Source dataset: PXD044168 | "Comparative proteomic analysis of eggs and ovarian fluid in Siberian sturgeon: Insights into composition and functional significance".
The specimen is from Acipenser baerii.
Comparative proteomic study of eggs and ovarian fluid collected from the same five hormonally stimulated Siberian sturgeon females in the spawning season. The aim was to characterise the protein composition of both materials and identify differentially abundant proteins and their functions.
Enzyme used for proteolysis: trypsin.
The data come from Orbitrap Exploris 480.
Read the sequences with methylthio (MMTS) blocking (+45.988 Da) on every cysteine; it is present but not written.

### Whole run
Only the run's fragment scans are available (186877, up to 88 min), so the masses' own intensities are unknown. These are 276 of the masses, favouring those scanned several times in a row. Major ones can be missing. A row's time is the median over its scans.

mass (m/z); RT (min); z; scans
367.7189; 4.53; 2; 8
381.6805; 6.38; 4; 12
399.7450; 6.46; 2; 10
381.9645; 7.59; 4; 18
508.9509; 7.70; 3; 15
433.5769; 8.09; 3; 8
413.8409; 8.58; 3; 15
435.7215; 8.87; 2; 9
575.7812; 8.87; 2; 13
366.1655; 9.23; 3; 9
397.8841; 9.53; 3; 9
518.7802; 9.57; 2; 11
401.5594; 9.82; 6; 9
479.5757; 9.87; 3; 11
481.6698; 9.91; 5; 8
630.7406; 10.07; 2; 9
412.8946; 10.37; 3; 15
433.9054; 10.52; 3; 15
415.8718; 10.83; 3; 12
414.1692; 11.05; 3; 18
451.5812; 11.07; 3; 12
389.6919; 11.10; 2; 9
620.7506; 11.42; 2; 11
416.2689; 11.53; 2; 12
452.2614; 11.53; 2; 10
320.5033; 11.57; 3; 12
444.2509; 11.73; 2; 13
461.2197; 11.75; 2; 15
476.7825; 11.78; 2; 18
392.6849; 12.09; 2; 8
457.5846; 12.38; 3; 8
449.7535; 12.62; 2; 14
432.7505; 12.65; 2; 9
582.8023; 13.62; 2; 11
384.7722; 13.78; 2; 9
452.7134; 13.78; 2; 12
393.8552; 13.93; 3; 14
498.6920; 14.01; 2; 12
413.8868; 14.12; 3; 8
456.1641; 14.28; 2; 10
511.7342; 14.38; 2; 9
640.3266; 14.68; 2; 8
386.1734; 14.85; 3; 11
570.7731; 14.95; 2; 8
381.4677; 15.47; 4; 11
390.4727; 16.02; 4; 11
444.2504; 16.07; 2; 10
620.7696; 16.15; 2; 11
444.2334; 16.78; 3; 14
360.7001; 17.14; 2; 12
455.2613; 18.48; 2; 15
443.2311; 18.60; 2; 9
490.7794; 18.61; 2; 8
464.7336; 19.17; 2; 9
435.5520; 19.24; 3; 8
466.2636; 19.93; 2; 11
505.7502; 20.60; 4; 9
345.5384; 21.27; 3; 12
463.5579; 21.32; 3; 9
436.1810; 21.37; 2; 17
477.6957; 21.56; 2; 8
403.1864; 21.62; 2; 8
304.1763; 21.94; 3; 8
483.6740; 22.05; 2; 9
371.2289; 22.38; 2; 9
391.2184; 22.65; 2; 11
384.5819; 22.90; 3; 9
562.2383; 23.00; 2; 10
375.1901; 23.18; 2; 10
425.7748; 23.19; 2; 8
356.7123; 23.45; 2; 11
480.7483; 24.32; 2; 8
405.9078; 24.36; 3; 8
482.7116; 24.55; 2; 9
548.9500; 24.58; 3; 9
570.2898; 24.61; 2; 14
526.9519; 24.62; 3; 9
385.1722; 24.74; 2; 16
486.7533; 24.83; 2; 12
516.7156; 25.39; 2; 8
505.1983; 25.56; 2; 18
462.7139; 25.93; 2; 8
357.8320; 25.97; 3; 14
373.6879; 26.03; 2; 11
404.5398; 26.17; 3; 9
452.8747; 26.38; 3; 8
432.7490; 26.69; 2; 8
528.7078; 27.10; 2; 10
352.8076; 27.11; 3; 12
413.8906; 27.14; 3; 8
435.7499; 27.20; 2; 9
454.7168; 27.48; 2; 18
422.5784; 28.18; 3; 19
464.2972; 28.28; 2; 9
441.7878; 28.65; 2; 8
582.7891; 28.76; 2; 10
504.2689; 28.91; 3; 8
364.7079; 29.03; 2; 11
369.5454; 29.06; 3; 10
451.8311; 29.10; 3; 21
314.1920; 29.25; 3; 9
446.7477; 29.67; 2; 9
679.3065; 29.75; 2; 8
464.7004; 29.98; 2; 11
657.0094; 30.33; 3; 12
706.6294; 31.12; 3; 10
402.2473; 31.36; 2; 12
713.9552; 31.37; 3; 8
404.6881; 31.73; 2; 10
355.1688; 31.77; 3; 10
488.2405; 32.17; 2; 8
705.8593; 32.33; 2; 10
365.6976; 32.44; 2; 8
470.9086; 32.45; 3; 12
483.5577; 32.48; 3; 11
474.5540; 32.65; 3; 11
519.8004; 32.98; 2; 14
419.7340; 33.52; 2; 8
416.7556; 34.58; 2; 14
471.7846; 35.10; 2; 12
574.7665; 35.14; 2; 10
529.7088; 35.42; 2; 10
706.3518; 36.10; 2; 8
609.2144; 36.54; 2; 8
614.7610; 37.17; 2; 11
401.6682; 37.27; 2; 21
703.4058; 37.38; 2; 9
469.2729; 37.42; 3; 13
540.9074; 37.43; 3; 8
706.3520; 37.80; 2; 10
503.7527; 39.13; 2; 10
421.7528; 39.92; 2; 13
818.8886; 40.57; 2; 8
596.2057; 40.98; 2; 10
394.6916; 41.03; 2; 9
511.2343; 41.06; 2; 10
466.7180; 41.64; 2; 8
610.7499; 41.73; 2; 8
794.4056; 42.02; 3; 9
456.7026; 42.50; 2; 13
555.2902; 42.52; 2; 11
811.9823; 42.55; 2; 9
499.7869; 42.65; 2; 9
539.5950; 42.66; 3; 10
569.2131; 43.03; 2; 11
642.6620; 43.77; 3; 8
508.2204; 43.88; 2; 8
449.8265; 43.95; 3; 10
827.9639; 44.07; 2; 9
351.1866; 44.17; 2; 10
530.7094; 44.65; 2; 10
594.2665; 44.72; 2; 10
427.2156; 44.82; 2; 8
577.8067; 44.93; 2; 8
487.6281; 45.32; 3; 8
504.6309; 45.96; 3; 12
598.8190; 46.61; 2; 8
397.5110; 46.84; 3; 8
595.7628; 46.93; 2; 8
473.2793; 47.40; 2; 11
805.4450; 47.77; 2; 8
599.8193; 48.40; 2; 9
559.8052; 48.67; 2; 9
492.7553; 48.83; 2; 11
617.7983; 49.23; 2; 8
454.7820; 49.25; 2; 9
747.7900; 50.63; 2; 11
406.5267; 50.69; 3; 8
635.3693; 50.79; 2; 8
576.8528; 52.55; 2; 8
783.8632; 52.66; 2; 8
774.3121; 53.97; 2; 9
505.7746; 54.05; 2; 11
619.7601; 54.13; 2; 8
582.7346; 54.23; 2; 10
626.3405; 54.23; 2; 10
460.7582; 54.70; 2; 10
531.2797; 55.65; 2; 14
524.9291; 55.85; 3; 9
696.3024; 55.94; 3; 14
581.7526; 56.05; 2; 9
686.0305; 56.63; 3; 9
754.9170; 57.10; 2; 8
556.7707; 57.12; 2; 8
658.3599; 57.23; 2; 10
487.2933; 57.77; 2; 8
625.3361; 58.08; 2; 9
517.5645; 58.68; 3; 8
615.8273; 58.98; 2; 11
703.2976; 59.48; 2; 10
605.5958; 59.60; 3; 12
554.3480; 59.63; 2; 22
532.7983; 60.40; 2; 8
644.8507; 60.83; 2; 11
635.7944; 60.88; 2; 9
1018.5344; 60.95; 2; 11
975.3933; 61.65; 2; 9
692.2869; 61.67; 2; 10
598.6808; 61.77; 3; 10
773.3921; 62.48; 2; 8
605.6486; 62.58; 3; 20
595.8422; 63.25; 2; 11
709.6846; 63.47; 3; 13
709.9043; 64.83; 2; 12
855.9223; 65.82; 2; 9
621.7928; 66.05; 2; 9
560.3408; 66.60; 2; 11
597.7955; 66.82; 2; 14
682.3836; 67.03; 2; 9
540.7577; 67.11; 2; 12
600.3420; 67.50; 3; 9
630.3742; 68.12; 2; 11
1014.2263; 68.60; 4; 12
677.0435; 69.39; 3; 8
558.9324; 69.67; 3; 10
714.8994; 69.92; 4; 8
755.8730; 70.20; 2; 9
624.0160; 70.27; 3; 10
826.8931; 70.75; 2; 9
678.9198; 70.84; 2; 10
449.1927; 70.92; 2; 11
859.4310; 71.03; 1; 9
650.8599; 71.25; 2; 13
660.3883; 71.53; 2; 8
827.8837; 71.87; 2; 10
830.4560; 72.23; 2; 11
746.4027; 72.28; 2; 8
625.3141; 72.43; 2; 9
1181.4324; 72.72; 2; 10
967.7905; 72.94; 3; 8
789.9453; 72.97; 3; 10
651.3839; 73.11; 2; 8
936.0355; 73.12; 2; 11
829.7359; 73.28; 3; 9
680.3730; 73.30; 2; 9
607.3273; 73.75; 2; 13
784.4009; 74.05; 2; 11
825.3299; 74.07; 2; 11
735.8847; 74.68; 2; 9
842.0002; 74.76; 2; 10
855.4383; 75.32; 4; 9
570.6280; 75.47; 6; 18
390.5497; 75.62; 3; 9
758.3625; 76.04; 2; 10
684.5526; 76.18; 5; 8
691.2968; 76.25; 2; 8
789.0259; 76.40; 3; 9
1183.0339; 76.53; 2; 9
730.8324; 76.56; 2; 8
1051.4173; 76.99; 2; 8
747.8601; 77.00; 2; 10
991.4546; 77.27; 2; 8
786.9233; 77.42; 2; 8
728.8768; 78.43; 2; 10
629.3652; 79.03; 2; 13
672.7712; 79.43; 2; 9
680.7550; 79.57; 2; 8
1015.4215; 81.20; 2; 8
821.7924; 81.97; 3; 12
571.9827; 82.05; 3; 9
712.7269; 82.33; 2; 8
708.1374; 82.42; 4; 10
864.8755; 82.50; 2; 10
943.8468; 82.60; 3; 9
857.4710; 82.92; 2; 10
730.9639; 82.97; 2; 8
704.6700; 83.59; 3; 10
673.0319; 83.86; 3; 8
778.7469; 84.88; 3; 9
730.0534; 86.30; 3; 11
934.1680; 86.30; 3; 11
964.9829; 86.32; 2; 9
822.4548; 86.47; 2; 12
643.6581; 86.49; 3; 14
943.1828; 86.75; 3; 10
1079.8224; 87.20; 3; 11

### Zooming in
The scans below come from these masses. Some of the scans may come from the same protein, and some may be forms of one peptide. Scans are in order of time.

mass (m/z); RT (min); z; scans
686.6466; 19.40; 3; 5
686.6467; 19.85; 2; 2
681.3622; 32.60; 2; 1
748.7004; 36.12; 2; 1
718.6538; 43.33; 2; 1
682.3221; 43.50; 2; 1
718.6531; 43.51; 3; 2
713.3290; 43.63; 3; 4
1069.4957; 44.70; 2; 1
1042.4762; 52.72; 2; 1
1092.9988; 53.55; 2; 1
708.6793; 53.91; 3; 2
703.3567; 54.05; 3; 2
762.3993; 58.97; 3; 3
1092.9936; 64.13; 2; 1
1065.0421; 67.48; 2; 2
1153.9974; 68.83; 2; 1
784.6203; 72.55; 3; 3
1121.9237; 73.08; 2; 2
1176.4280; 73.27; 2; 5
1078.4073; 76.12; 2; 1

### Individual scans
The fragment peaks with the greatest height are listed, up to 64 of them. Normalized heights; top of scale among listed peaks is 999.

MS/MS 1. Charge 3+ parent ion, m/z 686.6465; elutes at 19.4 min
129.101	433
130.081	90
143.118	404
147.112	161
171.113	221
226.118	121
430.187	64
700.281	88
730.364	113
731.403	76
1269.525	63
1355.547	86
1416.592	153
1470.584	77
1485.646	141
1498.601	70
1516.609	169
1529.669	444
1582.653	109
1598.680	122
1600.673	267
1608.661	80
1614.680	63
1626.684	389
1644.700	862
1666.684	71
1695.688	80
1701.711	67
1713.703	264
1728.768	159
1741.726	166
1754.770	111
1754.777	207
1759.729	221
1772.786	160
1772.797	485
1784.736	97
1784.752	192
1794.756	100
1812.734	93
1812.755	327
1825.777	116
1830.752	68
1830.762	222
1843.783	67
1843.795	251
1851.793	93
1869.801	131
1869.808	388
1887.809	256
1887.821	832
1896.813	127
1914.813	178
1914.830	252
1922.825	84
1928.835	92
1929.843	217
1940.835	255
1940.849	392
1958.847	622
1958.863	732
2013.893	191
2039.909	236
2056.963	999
ID: VADKDIEMYSHGQATQVK with a calcium ion in place of two protons (+37.947 Da) (unlocalised) (fairly confident, 90%)
From: a variant or close relative of Vitellogenin-like (AOXY_G13922, A0AAD8G1Q3, Acipenser oxyrinchus)
Ion assignments: 1644.700 (y14), 1887.821 (y16), 1958.863 (y17), 1772.797 (y15), 1529.669 (y13), 129.101 (y1-18), 143.118 (a2), 1940.849 (y17-18), 1626.684 (y14-18), 1869.808 (y16-18), 1812.755 (b16), 171.113 (b2), 1754.777 (y15-18), 1784.752 (a16), 147.112 (y1), 1416.592 (y12), 1794.756 (b16-18), 700.281 (y12-17(2+)), 731.403 (y7), 1666.684 (b15-18)

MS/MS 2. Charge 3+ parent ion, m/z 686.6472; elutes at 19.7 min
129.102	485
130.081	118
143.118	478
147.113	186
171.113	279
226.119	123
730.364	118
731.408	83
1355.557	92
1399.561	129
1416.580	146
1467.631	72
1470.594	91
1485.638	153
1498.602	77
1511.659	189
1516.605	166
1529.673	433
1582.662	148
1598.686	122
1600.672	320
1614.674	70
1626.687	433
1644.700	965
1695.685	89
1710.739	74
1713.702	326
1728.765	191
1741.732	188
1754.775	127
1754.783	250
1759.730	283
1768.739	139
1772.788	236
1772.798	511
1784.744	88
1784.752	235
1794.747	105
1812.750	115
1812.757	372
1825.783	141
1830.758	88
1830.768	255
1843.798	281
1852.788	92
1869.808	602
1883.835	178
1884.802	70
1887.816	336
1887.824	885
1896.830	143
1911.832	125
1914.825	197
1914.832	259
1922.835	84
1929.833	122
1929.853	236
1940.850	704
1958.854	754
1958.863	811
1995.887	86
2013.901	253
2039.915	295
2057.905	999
Same precursor as scan 1 and at about the same time. Shared peaks include scan 1's y1, y7, y12, y13, y14, y15, y16 and y17.
ID: VADKDIEMYSHGQATQVK plus a calcium ion in place of two protons (+37.947 Da), site not determined (fairly confident, 90%)
From: a variant or close relative of Vitellogenin-like (AOXY_G13922, A0AAD8G1Q3, Acipenser oxyrinchus)
Ion assignments: 1644.700 (y14), 1887.824 (y16), 1958.863 (y17), 1940.850 (y17-18), 1869.808 (y16-18), 1772.798 (y15), 129.102 (y1-18), 143.118 (a2), 1529.673 (y13), 1626.687 (y14-18), 171.113 (b2), 1754.783 (y15-18), 1784.752 (a16), 1511.659 (y13-18), 147.113 (y1), 1883.835 (a17), 1416.580 (y12), 1399.561 (y12-17), 1911.832 (b17), 1812.750 (b16), 1794.747 (b16-18), 731.408 (y7)

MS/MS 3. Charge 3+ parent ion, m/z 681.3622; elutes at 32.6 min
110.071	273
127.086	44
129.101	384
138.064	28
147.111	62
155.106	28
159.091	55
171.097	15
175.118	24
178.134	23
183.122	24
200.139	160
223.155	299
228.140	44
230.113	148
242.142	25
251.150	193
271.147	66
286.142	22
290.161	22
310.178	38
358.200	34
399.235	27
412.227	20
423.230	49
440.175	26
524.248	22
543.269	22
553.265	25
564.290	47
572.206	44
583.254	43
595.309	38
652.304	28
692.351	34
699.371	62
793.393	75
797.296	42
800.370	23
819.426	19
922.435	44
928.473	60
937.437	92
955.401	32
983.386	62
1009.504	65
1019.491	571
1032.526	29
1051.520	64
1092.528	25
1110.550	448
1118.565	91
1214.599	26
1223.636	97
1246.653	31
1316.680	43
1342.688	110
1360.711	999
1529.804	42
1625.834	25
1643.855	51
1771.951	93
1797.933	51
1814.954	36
ID: NIK[Carbamyl]NSPVKVPETQFQNR (fairly confident, 90%)
From: a variant or close relative of Vitellogenin-like (AOXY_G13922, A0AAD8G1Q3, Acipenser oxyrinchus)
Ion assignments: 1019.491 (y8), 200.139 (a2), 1118.565 (y9), 793.393 (y6), 1797.933 (y15-17), 1643.855 (y14), 564.290 (y4), 922.435 (y7), 1529.804 (y13), 1814.954 (y15), 692.351 (y5), 1246.653 (y10), 399.235 (b3), 175.118 (y1)

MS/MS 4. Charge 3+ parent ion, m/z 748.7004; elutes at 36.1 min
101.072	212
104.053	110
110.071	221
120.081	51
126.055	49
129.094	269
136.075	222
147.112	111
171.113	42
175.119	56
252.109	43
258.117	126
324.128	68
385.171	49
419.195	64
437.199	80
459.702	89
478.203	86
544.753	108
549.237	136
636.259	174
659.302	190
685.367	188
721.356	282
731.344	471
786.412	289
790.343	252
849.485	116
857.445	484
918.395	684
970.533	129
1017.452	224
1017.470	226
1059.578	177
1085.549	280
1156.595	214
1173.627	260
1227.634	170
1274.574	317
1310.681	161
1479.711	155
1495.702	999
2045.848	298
ID: KADQDTMQVAADIATSSHVQK (confident, 99%)
From: a variant or close relative of Vitellogenin-like (AOXY_G13922, A0AAD8G1Q3, Acipenser oxyrinchus)
Ion assignments: 918.395 (b8), 857.445 (y8), 1274.574 (b12), 786.412 (y7), 1085.549 (y10), 790.343 (b7), 1017.470 (b9), 110.071 (immonium H), 1156.595 (y11), 101.072 (immonium Q), 659.302 (b6), 685.367 (y6), 1227.634 (y12), 970.533 (y9), 147.112 (y1), 104.053 (immonium M), 544.753 (b10(2+)), 459.702 (b8(2+)), 171.113 (VA internal)

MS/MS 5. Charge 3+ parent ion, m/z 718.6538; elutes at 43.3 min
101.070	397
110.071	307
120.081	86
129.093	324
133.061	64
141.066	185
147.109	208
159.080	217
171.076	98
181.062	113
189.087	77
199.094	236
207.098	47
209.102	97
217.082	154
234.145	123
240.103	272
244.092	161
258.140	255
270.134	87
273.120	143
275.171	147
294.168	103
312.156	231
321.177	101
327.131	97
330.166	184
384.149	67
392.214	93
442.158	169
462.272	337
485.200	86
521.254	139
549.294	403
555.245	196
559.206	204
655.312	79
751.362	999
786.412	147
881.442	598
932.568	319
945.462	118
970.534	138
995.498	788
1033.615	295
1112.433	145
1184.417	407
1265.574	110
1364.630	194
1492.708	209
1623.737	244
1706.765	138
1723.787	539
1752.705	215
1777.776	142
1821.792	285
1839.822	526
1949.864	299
ID: ADQDTMQVAADIATSSHVQK with a calcium ion in place of two protons (+37.947 Da) (unlocalised) (tentative, 40%)
From: a variant or close relative of Vitellogenin-like (AOXY_G13922, A0AAD8G1Q3, Acipenser oxyrinchus), if the peptide is right
Ion assignments: 1839.822 (y17), 1184.417 (b11), 101.070 (immonium Q), 110.071 (immonium H), 1949.864 (y18-18), 1821.792 (y17-18), 1623.737 (y15), 159.080 (a2), 1492.708 (y14), 1364.630 (y13), 275.171 (y2), 786.412 (y7), 1706.765 (y16-18), 970.534 (y9), 1265.574 (y12)

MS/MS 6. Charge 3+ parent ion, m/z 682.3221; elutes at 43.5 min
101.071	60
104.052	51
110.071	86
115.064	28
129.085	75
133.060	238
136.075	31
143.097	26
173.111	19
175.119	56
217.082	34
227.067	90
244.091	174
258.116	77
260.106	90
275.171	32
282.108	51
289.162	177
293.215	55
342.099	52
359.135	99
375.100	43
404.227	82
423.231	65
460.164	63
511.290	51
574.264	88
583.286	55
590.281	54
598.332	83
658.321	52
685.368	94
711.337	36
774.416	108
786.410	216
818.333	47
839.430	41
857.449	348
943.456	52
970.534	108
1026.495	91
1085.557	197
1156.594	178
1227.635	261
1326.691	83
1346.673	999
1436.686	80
Relative to scan 4, the neutral mass is about 199.13 Da lighter. Shared peaks include scan 4's y6, y7, y8, y9, y10, y11 and y12. Shifted by that mass: scan 4's b6 to 460.164 (b4 here), b9 to 818.333 (b7 here).
ID: DQDTMQVAADIATSSHVQK (confident, 99%)
From: a variant or close relative of Vitellogenin-like (AOXY_G13922, A0AAD8G1Q3, Acipenser oxyrinchus)
Ion assignments: 857.449 (y8), 1227.635 (y12), 786.410 (y7), 1085.557 (y10), 1156.594 (y11), 244.091 (b2), 970.534 (y9), 685.368 (y6), 260.106 (MQ internal), 227.067 (b2-17), 110.071 (immonium H), 598.332 (y5), 1326.691 (y13), 460.164 (b4), 101.071 (immonium Q), 342.099 (b3-17), 104.052 (immonium M), 511.290 (y4), 818.333 (b7), 839.430 (y8-18), 217.082 (DT internal), 275.171 (y2)

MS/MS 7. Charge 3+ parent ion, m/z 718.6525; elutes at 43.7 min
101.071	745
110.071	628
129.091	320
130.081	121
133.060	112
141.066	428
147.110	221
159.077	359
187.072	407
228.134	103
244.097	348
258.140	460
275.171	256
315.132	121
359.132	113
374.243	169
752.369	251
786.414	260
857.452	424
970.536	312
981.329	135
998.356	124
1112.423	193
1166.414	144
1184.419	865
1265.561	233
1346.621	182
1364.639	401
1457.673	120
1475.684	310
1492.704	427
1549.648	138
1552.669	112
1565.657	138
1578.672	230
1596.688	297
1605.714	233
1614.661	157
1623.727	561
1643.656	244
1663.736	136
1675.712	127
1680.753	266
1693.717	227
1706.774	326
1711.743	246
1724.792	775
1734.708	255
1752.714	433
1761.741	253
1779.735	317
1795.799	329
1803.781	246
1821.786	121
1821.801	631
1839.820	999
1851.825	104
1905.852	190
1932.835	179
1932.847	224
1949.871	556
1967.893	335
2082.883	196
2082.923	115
Against scan 4, this peptide measures about 90.14 Da lighter. Shared peaks include scan 4's y1, y7, y8 and y9. Moved by the same mass: that scan's b12 to 1184.419 (b11 here).
ID: ADQDTMQVAADIATSSHVQK, carrying a calcium ion in place of two protons (+37.947 Da) at an undetermined site (fairly confident, 90%)
From: a variant or close relative of Vitellogenin-like (AOXY_G13922, A0AAD8G1Q3, Acipenser oxyrinchus)
Ion assignments: 1839.820 (y17), 1184.419 (b11), 1724.792 (y16), 101.071 (immonium Q), 1821.801 (y17-18), 110.071 (immonium H), 1623.727 (y15), 1949.871 (y18-18), 258.140 (y2-17), 1492.704 (y14), 857.452 (y8), 187.072 (b2), 1364.639 (y13), 159.077 (a2), 1967.893 (y18), 1706.774 (y16-18), 970.536 (y9), 1475.684 (y14-17), 786.414 (y7), 275.171 (y2), 1643.656 (b16), 1265.561 (y12), 1605.714 (y15-18), 147.110 (y1), 1346.621 (y13-18), 374.243 (y3), 1166.414 (b11-18), 315.132 (b3), 2082.923 (y19), 228.134 (QV internal)

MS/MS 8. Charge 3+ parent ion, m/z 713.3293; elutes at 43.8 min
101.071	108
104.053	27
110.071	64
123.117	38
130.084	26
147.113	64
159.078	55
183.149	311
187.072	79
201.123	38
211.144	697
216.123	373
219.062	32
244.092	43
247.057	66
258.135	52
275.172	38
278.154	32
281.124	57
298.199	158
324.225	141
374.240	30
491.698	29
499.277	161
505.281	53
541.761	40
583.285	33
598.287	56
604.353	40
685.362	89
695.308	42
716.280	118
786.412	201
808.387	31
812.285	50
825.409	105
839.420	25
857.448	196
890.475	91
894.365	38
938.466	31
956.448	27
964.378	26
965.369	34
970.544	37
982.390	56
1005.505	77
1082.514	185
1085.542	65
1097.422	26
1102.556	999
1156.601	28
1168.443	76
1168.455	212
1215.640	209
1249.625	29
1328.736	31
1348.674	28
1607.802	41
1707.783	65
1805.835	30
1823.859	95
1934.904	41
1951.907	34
ID: unidentified

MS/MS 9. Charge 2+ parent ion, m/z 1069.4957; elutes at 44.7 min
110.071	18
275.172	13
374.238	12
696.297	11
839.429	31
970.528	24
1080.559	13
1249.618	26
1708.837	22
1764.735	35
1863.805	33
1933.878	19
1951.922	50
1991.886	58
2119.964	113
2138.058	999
ID: ADQDTMQVAADIATSSHVQK plus a sodium ion in place of a proton (+21.982 Da), site not determined (tentative, 40%)
From: a variant or close relative of Vitellogenin-like (AOXY_G13922, A0AAD8G1Q3, Acipenser oxyrinchus), if the peptide is right
Ion assignments: 1991.886 (b19), 1951.922 (y18), 1764.735 (b17), 1863.805 (b18), 839.429 (y8-18), 1249.618 (y12), 970.528 (y9), 1708.837 (y16), 1933.878 (y18-18), 110.071 (immonium H), 275.172 (y2), 374.238 (y3)

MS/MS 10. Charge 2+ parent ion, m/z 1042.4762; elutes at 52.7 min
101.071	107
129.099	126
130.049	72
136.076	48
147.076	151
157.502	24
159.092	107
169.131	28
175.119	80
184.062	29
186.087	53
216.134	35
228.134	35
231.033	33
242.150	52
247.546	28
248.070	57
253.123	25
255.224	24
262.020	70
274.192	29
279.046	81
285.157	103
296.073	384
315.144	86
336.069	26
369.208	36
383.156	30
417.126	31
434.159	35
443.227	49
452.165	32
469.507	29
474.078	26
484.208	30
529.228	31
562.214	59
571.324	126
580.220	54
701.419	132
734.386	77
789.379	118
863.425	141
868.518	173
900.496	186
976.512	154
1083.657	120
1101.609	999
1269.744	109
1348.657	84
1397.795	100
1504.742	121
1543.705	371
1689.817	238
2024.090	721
ID: KTQNVYELQEDGVQGVCQ (confident, 99%)
From: a variant or close relative of Vitellogenin-like (AOXY_G13922, A0AAD8G1Q3, Acipenser oxyrinchus)
Ion assignments: 296.073 (y2), 1689.817 (b15), 976.512 (b8), 147.076 (y1), 863.425 (b7), 571.324 (b5), 1504.742 (b13), 101.071 (immonium Q), 285.157 (GVQ internal), 1348.657 (b11), 279.046 (y2-17), 734.386 (b6), 130.049 (y1-17), 580.220 (y5), 443.227 (TQNV internal), 136.076 (immonium Y), 452.165 (y4)

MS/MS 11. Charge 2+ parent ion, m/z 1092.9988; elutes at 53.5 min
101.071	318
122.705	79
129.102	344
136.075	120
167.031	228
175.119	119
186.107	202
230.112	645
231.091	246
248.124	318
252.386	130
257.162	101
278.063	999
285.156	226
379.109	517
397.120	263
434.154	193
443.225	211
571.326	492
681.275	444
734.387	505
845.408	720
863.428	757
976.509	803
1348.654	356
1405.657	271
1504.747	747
Compared with scan 10, this peptide measures about 101.05 Da heavier. Recurring here: that scan's b5, b6, b7, b8, b11 and b13. Shifted by that mass: scan 10's y1 to 248.124 (y2 here), y2 to 397.120 (y3 here), y5 to 681.275 (y6 here).
ID: KTQNVYELQEDGVQGVCQT (confident, 99%)
From: a variant or close relative of Vitellogenin-like (AOXY_G13922, A0AAD8G1Q3, Acipenser oxyrinchus)
Ion assignments: 278.063 (CQ internal), 976.509 (b8), 863.428 (b7), 1504.747 (b13), 845.408 (b15(2+)), 230.112 (y2-18), 379.109 (y3-18), 734.387 (b6), 571.326 (b5), 681.275 (y6), 1348.654 (b11), 101.071 (immonium Q), 248.124 (y2), 1405.657 (b12), 397.120 (y3), 285.156 (GVQ internal), 443.225 (TQNV internal), 434.154 (QGVC internal), 136.075 (immonium Y)

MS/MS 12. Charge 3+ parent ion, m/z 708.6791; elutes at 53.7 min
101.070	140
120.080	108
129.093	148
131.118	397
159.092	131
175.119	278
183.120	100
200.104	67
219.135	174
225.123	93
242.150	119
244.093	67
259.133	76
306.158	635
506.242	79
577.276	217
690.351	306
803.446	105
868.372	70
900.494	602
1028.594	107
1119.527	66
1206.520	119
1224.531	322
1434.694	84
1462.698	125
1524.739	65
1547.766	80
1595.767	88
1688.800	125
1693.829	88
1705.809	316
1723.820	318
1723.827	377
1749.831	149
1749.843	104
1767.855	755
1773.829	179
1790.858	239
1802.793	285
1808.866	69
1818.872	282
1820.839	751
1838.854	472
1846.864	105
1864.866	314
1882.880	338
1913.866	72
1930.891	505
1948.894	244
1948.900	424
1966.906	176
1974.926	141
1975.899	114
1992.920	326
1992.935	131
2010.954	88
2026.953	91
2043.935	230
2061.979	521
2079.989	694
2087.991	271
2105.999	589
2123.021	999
ID: LQDGAATQWSKPLLAAEMR plus a calcium ion in place of two protons (+37.947 Da), site not determined (fairly confident, 90%)
From: a variant or close relative of Vitellogenin-like (AOXY_G13922, A0AAD8G1Q3, Acipenser oxyrinchus)
Ion assignments: 306.158 (y2), 900.494 (y8), 1882.880 (y17), 1992.920 (y18-18), 1224.531 (b11), 1864.866 (y17-18), 690.351 (y6), 1818.872 (b17), 175.119 (y1), 577.276 (y5), 101.070 (immonium Q), 159.092 (immonium W), 242.150 (b2), 1206.520 (b11-18), 1028.594 (y9), 803.446 (y7), 225.123 (b2-17), 2010.954 (y18), 1547.766 (b14), 506.242 (y4), 200.104 (GAA internal)

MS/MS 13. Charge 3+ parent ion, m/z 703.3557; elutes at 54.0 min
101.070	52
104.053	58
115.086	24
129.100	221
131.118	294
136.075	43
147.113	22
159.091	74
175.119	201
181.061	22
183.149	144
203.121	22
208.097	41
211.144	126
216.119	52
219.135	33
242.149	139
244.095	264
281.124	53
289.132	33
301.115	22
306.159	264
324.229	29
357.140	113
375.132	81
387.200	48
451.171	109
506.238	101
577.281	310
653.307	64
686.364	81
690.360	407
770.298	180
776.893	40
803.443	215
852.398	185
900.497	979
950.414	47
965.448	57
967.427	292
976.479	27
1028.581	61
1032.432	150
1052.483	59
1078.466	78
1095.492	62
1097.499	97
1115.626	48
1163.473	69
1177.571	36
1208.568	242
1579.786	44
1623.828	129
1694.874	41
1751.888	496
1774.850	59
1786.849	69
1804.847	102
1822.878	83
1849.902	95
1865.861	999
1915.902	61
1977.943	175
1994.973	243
ID: no reliable match

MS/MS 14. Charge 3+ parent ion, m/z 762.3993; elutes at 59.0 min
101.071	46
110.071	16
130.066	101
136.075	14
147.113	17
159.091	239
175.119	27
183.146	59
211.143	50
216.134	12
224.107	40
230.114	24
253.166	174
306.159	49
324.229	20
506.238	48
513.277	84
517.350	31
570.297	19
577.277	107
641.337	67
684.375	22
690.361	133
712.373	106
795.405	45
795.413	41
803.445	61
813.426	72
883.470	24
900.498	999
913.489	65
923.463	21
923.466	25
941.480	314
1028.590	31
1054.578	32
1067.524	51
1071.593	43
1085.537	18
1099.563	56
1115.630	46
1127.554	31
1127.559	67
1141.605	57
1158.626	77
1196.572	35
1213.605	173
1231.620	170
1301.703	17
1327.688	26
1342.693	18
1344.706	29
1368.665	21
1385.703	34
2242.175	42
Relative to scan 12, this peptide measures about 161.16 Da heavier. Shared peaks include that scan's y1, y2, y4, y5, y6, y7 and y8. Moved by the same mass: scan 12's b11 to 1385.703 (b12 here).
ID: RLQDGAATQWSK[Carbamyl]PLLAAEMR (fairly confident, 90%)
From: a variant or close relative of Vitellogenin-like (AOXY_G13922, A0AAD8G1Q3, Acipenser oxyrinchus)
Ion assignments: 900.498 (y8), 941.480 (b9), 159.091 (immonium W), 253.166 (b2-17), 690.361 (y6), 577.277 (y5), 712.373 (b7), 513.277 (b4), 1158.626 (y10), 813.426 (b8), 1127.559 (b10), 641.337 (b6), 913.489 (a9), 803.445 (y7), 1141.605 (y10-17), 1099.563 (a10), 211.143 (PL internal), 306.159 (y2), 506.238 (y4), 101.071 (immonium Q), 1071.593 (y9), 795.413 (b8-18), 1196.572 (b11-18), 1385.703 (b12), 1054.578 (y9-17), 1344.706 (y11), 175.119 (y1), 1327.688 (y11-17), 923.466 (b9-18), 230.114 (TQ internal), 883.470 (y8-17), 684.375 (a7), 1368.665 (b12-17), 324.229 (PLL internal), 570.297 (b5)

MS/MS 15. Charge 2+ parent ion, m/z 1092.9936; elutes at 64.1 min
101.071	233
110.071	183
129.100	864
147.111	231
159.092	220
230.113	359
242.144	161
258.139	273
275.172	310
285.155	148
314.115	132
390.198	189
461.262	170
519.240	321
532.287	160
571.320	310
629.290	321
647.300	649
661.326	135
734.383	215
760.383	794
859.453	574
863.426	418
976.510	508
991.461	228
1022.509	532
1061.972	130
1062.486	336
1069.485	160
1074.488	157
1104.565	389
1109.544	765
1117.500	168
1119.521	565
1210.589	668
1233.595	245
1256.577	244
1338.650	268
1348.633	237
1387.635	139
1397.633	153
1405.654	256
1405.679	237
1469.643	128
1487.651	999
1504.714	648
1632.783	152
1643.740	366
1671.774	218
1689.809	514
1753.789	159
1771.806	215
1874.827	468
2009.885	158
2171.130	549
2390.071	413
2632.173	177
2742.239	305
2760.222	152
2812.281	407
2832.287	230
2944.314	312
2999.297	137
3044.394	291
Same precursor as scan 11, but 11 min later. Shared peaks include that scan's b5, b6, b7, b8, b11, b12 and b13.
ID: KTQNVYELQEDGVQGVCQT (confident, 99%)
From: a variant or close relative of Vitellogenin-like (AOXY_G13922, A0AAD8G1Q3, Acipenser oxyrinchus)
Ion assignments: 1504.714 (b13), 1689.809 (b15), 976.510 (b8), 863.426 (b7), 1104.565 (b9), 230.113 (y2-18), 571.320 (b5), 1405.654 (b12), 1233.595 (b10), 1348.633 (b11), 101.071 (immonium Q), 1671.774 (b15-18), 734.383 (b6), 1632.783 (b14), 285.155 (GVQ internal), 1387.635 (b12-18)

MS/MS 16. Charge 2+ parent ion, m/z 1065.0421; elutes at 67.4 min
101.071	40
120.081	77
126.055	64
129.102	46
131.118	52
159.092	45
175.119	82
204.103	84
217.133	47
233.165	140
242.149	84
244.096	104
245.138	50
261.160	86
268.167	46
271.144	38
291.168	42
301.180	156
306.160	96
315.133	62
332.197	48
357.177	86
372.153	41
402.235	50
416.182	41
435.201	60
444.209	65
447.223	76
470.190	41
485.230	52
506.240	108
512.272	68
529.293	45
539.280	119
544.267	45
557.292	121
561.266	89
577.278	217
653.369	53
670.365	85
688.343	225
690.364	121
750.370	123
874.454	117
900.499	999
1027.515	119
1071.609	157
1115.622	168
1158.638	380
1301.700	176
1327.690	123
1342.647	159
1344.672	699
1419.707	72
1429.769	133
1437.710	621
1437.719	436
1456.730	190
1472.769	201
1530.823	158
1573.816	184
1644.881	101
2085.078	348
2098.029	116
Compared with scan 14, this peptide measures about 156.11 Da lighter. The peaks in common include that scan's y1, y2, y4, y5, y6, y8, y9 and y10. Moved by the same mass: that scan's b4 to 357.177 (b3 here), b6 to 485.230 (b5 here).
ID: LQDGAATQWSK[Carbamyl]PLLAAEMR (fairly confident, 90%)
From: a variant or close relative of Vitellogenin-like (AOXY_G13922, A0AAD8G1Q3, Acipenser oxyrinchus)
Ion assignments: 900.499 (y8), 1158.638 (y10), 577.278 (y5), 1472.769 (y12), 1573.816 (y13), 1071.609 (y9), 1327.690 (y11-17), 690.364 (y6), 506.240 (y4), 306.160 (y2), 357.177 (b3), 242.149 (b2), 175.119 (y1), 315.133 (DGAA internal), 435.201 (y3), 485.230 (b5), 159.092 (immonium W), 372.153 (QDGA internal), 101.071 (immonium Q)

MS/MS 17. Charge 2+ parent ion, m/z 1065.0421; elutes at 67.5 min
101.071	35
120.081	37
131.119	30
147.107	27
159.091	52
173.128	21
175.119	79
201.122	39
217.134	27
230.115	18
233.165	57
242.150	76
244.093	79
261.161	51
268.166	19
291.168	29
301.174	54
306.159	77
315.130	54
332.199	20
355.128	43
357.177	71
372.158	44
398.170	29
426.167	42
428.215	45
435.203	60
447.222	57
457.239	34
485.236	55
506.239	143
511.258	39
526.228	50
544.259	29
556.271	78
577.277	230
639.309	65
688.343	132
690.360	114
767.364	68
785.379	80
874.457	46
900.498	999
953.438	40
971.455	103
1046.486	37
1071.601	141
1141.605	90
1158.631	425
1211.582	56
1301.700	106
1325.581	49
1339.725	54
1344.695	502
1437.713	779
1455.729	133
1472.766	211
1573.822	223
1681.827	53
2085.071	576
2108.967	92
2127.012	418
Same precursor as scan 16 and at about the same time. The peaks in common include scan 16's y4, y5, y6, y8, y9, y10, y12 and y13.
ID: LQDGAATQWSK[Carbamyl]PLLAAEMR (fairly confident, 90%)
From: a variant or close relative of Vitellogenin-like (AOXY_G13922, A0AAD8G1Q3, Acipenser oxyrinchus)
Ion assignments: 900.498 (y8), 1158.631 (y10), 577.277 (y5), 1573.822 (y13), 1472.766 (y12), 506.239 (y4), 1071.601 (y9), 690.360 (y6), 971.455 (b9), 1141.605 (y10-17), 785.379 (b8), 175.119 (y1), 244.093 (QD internal), 556.271 (b6), 306.159 (y2), 242.150 (b2), 357.177 (b3), 767.364 (b8-18), 639.309 (b7-18), 435.203 (y3), 1211.582 (b11-18), 485.236 (b5), 315.130 (DGAA internal), 159.091 (immonium W), 101.071 (immonium Q), 457.239 (a5), 230.115 (TQ internal)

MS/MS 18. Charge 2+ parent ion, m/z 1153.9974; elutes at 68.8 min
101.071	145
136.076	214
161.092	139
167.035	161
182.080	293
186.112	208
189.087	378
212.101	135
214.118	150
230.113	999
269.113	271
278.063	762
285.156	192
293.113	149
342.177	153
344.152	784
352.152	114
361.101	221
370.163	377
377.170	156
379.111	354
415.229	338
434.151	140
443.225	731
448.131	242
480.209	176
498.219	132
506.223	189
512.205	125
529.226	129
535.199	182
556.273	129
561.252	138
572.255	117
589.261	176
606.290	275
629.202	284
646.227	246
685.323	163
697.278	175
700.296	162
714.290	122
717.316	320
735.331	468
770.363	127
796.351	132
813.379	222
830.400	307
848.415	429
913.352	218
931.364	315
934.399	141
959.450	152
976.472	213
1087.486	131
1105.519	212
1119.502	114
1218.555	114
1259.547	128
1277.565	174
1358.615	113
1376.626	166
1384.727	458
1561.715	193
ID: TQNVYELQEDGVQGVCQTSY (confident, 99%)
From: a variant or close relative of Vitellogenin-like (AOXY_G13922, A0AAD8G1Q3, Acipenser oxyrinchus)
Ion assignments: 230.113 (b2), 278.063 (CQ internal), 443.225 (b4), 735.331 (b6), 848.415 (b7), 189.087 (TS internal), 370.163 (y3), 379.111 (CQT internal), 415.229 (a4), 717.316 (b6-18), 931.364 (y8), 830.400 (b7-18), 182.080 (y1), 629.202 (y5-18), 606.290 (b5), 269.113 (y2), 361.101 (CQT-18 internal), 913.352 (y8-18), 136.076 (immonium Y), 976.472 (b8), 1105.519 (b9), 1561.715 (b14), 285.156 (GVQ internal), 506.223 (NVYE internal), 480.209 (y4-18), 589.261 (b5-17), 1277.565 (b11), 1376.626 (b12), 342.177 (QNV internal), 959.450 (b8-17), 214.118 (NV internal), 293.113 (YE internal), 101.071 (immonium Q), 434.151 (QGVC internal), 161.092 (TS-28 internal), 212.101 (b2-18), 498.219 (y4), 1259.547 (b11-18), 352.152 (y3-18), 1358.615 (b12-18)

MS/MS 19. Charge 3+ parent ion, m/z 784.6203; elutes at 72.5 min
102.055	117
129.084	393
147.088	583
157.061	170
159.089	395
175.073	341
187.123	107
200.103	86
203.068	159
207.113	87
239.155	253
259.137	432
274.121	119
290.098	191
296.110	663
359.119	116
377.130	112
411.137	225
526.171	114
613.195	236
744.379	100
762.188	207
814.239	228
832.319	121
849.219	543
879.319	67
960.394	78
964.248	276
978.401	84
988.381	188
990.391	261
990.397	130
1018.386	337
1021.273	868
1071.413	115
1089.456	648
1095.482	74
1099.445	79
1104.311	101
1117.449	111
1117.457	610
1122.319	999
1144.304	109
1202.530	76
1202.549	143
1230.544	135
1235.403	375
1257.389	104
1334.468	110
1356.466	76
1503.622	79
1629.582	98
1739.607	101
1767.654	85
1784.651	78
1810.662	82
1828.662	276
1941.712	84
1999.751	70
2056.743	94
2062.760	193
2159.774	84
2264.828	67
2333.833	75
ID: unknown

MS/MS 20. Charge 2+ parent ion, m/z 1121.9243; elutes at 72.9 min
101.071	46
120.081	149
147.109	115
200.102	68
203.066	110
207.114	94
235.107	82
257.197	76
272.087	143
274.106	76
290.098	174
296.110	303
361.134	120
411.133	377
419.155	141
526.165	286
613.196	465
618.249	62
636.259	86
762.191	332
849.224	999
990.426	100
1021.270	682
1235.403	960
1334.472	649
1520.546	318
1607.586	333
ID: SDSFAQSWVITGDSCSDDCK (confident, 99%)
From: a variant or close relative of Vitellogenin-like (AOXY_G13922, A0AAD8G1Q3, Acipenser oxyrinchus)
Ion assignments: 849.224 (y7), 1235.403 (y11), 1021.270 (y9), 1334.472 (y12), 613.196 (y5), 411.133 (y3), 1607.586 (y14), 762.191 (y6), 1520.546 (y13), 296.110 (y2), 526.165 (y4), 290.098 (b3), 120.081 (immonium F), 272.087 (b3-18), 419.155 (b4-18), 361.134 (TGDS internal), 203.066 (b2), 990.426 (b9-18), 207.114 (SF-28 internal), 636.259 (b6), 235.107 (SF internal), 200.102 (AQ internal), 618.249 (b6-18), 101.071 (immonium Q)

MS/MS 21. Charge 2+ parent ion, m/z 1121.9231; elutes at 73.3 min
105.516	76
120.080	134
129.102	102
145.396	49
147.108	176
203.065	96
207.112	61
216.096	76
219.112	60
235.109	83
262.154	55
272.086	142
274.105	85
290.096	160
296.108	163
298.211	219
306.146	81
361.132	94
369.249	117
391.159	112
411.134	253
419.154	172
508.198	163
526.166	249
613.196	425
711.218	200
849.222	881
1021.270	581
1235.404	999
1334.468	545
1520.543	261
The same precursor as scan 20 and at about the same time. Recurring here: scan 20's y3, y4, y5, y7, y9, y11, y12 and y13.
ID: SDSFAQSWVITGDSCSDDCK (confident, 99%)
From: a variant or close relative of Vitellogenin-like (AOXY_G13922, A0AAD8G1Q3, Acipenser oxyrinchus)
Ion assignments: 1235.404 (y11), 849.222 (y7), 1021.270 (y9), 1334.468 (y12), 613.196 (y5), 1520.543 (y13), 411.134 (y3), 526.166 (y4), 419.154 (b4-18), 508.198 (b5), 296.108 (y2), 290.096 (b3), 272.086 (b3-18), 120.080 (immonium F), 129.102 (y1-18), 203.065 (b2), 361.132 (TGDS internal), 274.105 (TGD internal), 306.146 (SFA internal), 216.096 (QS internal), 219.112 (FA internal)

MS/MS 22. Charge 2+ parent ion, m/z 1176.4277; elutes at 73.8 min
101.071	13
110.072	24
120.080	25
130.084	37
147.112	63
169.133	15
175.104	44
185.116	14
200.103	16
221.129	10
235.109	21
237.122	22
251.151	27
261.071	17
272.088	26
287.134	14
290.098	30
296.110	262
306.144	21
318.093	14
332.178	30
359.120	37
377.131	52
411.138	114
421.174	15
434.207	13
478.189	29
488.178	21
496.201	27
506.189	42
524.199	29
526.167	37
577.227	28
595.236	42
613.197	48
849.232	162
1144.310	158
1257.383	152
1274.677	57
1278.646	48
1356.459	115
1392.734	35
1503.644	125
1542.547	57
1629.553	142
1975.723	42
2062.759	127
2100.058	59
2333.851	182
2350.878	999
Relative to scan 20, this peptide measures about 109.01 Da heavier. Recurring here: that scan's y2, y3, y4, y5 and y7. Shifted by that mass: that scan's y13 to 1629.553 (y14 here).
ID: SSDSFAQSWVITGDSCSDDCK with a sodium ion in place of a proton (+21.982 Da) (unlocalised) (fairly confident, 90%)
From: a variant or close relative of Vitellogenin-like (AOXY_G13922, A0AAD8G1Q3, Acipenser oxyrinchus)
Ion assignments: 296.110 (y2), 849.232 (y7), 1144.310 (y10), 1257.383 (y11), 1629.553 (y14), 2062.759 (y18), 1503.644 (b14), 1356.459 (y12), 411.138 (y3), 147.112 (y1), 1542.547 (y13), 377.131 (b4), 613.197 (y5), 595.236 (b6), 1975.723 (y17), 506.189 (b5-18), 526.167 (y4), 130.084 (y1-17), 359.120 (b4-18), 290.098 (b3), 524.199 (b5), 577.227 (b6-18), 496.201 (a5), 272.088 (b3-18), 120.080 (immonium F), 306.144 (SFA internal), 235.109 (SF internal), 200.103 (AQ internal), 421.174 (DSFA internal), 287.134 (AQS internal), 318.093 (SDD internal), 434.207 (SFAQ internal), 101.071 (immonium Q)

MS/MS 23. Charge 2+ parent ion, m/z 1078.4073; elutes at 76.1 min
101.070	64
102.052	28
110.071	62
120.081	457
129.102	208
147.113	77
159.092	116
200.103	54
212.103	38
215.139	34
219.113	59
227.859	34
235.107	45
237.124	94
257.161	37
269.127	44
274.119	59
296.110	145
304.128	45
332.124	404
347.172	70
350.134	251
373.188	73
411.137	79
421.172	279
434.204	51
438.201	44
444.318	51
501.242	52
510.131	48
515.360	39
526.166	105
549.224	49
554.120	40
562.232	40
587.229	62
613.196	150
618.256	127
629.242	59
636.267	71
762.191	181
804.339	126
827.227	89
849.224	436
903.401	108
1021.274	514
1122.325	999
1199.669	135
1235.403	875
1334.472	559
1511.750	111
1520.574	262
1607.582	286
Against scan 21, the neutral mass is about 87.03 Da lighter. The peaks in common include scan 21's y3, y4, y5, y7, y9, y11, y12 and y13. Shifted by that mass: that scan's b5 to 421.172 (b4 here).
ID: DSFAQSWVITGDSCSDDCK (confident, 99%)
From: a variant or close relative of Vitellogenin-like (AOXY_G13922, A0AAD8G1Q3, Acipenser oxyrinchus)
Ion assignments: 1122.325 (y10), 1235.403 (y11), 1334.472 (y12), 1021.274 (y9), 120.081 (immonium F), 849.224 (y7), 332.124 (b3-18), 1607.582 (y14), 421.172 (b4), 1520.574 (y13), 350.134 (b3), 129.102 (y1-18), 762.191 (y6), 613.196 (y5), 296.110 (y2), 618.256 (b6-18), 804.339 (b7-18), 159.092 (immonium W), 903.401 (b8-18), 526.166 (y4), 411.137 (y3), 147.113 (y1), 373.188 (SWV internal), 636.267 (b6), 347.172 (FAQ internal), 101.070 (immonium Q), 219.113 (FA internal), 274.119 (SW internal), 200.103 (AQ internal), 501.242 (QSWV internal), 434.204 (SFAQ internal), 549.224 (b5), 235.107 (SF internal), 215.139 (IT internal)

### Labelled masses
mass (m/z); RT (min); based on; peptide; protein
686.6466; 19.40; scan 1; VADKDIEMYSHGQATQVK + a calcium ion in place of two protons (+37.947 Da) (site open); a variant or close relative of Vitellogenin-like (A0AAD8G1Q3)
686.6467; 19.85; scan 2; VADKDIEMYSHGQATQVK with a calcium ion in place of two protons (+37.947 Da); the site is not settled; a variant or close relative of Vitellogenin-like (A0AAD8G1Q3)
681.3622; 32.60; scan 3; NIK[Carbamyl]NSPVKVPETQFQNR; a variant or close relative of Vitellogenin-like (A0AAD8G1Q3)
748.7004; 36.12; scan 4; KADQDTMQVAADIATSSHVQK; a variant or close relative of Vitellogenin-like (A0AAD8G1Q3)
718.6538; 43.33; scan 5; ADQDTMQVAADIATSSHVQK plus a calcium ion in place of two protons (+37.947 Da), site not determined (only a guess); a variant or close relative of Vitellogenin-like (A0AAD8G1Q3), if the peptide is right
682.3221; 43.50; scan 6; DQDTMQVAADIATSSHVQK; a variant or close relative of Vitellogenin-like (A0AAD8G1Q3)
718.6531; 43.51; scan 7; ADQDTMQVAADIATSSHVQK with a calcium ion in place of two protons (+37.947 Da); the site is not settled; a variant or close relative of Vitellogenin-like (A0AAD8G1Q3)
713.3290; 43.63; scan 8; unknown; -
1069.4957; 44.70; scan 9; ADQDTMQVAADIATSSHVQK, carrying a sodium ion in place of a proton (+21.982 Da) at an undetermined site (only a guess); a variant or close relative of Vitellogenin-like (A0AAD8G1Q3), if the peptide is right
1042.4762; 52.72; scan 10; KTQNVYELQEDGVQGVCQ; a variant or close relative of Vitellogenin-like (A0AAD8G1Q3)
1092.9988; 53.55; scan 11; KTQNVYELQEDGVQGVCQT; a variant or close relative of Vitellogenin-like (A0AAD8G1Q3)
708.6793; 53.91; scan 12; LQDGAATQWSKPLLAAEMR and a calcium ion in place of two protons (+37.947 Da), position not fixed by the fragments; a variant or close relative of Vitellogenin-like (A0AAD8G1Q3)
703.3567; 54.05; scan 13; unknown; -
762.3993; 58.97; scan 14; RLQDGAATQWSK[Carbamyl]PLLAAEMR; a variant or close relative of Vitellogenin-like (A0AAD8G1Q3)
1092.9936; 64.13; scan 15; KTQNVYELQEDGVQGVCQT; a variant or close relative of Vitellogenin-like (A0AAD8G1Q3)
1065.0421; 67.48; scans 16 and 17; LQDGAATQWSK[Carbamyl]PLLAAEMR; a variant or close relative of Vitellogenin-like (A0AAD8G1Q3)
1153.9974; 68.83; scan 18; TQNVYELQEDGVQGVCQTSY; a variant or close relative of Vitellogenin-like (A0AAD8G1Q3)
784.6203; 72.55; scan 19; unknown; -
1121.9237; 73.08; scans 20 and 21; SDSFAQSWVITGDSCSDDCK; a variant or close relative of Vitellogenin-like (A0AAD8G1Q3)
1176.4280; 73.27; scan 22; SSDSFAQSWVITGDSCSDDCK plus a sodium ion in place of a proton (+21.982 Da), site not determined; a variant or close relative of Vitellogenin-like (A0AAD8G1Q3)
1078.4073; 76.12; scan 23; DSFAQSWVITGDSCSDDCK; a variant or close relative of Vitellogenin-like (A0AAD8G1Q3)

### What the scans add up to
- Scans 1, 2, 3, 4, 6, 7, 10, 11, 12, 14, 15, 16, 17, 18, 20, 21, 22 and 23: 13 peptides of Vitellogenin-like (AOXY_G13922, A0AAD8G1Q3, Acipenser oxyrinchus) or of its close relatives. Scans 5 and 9 may belong here too.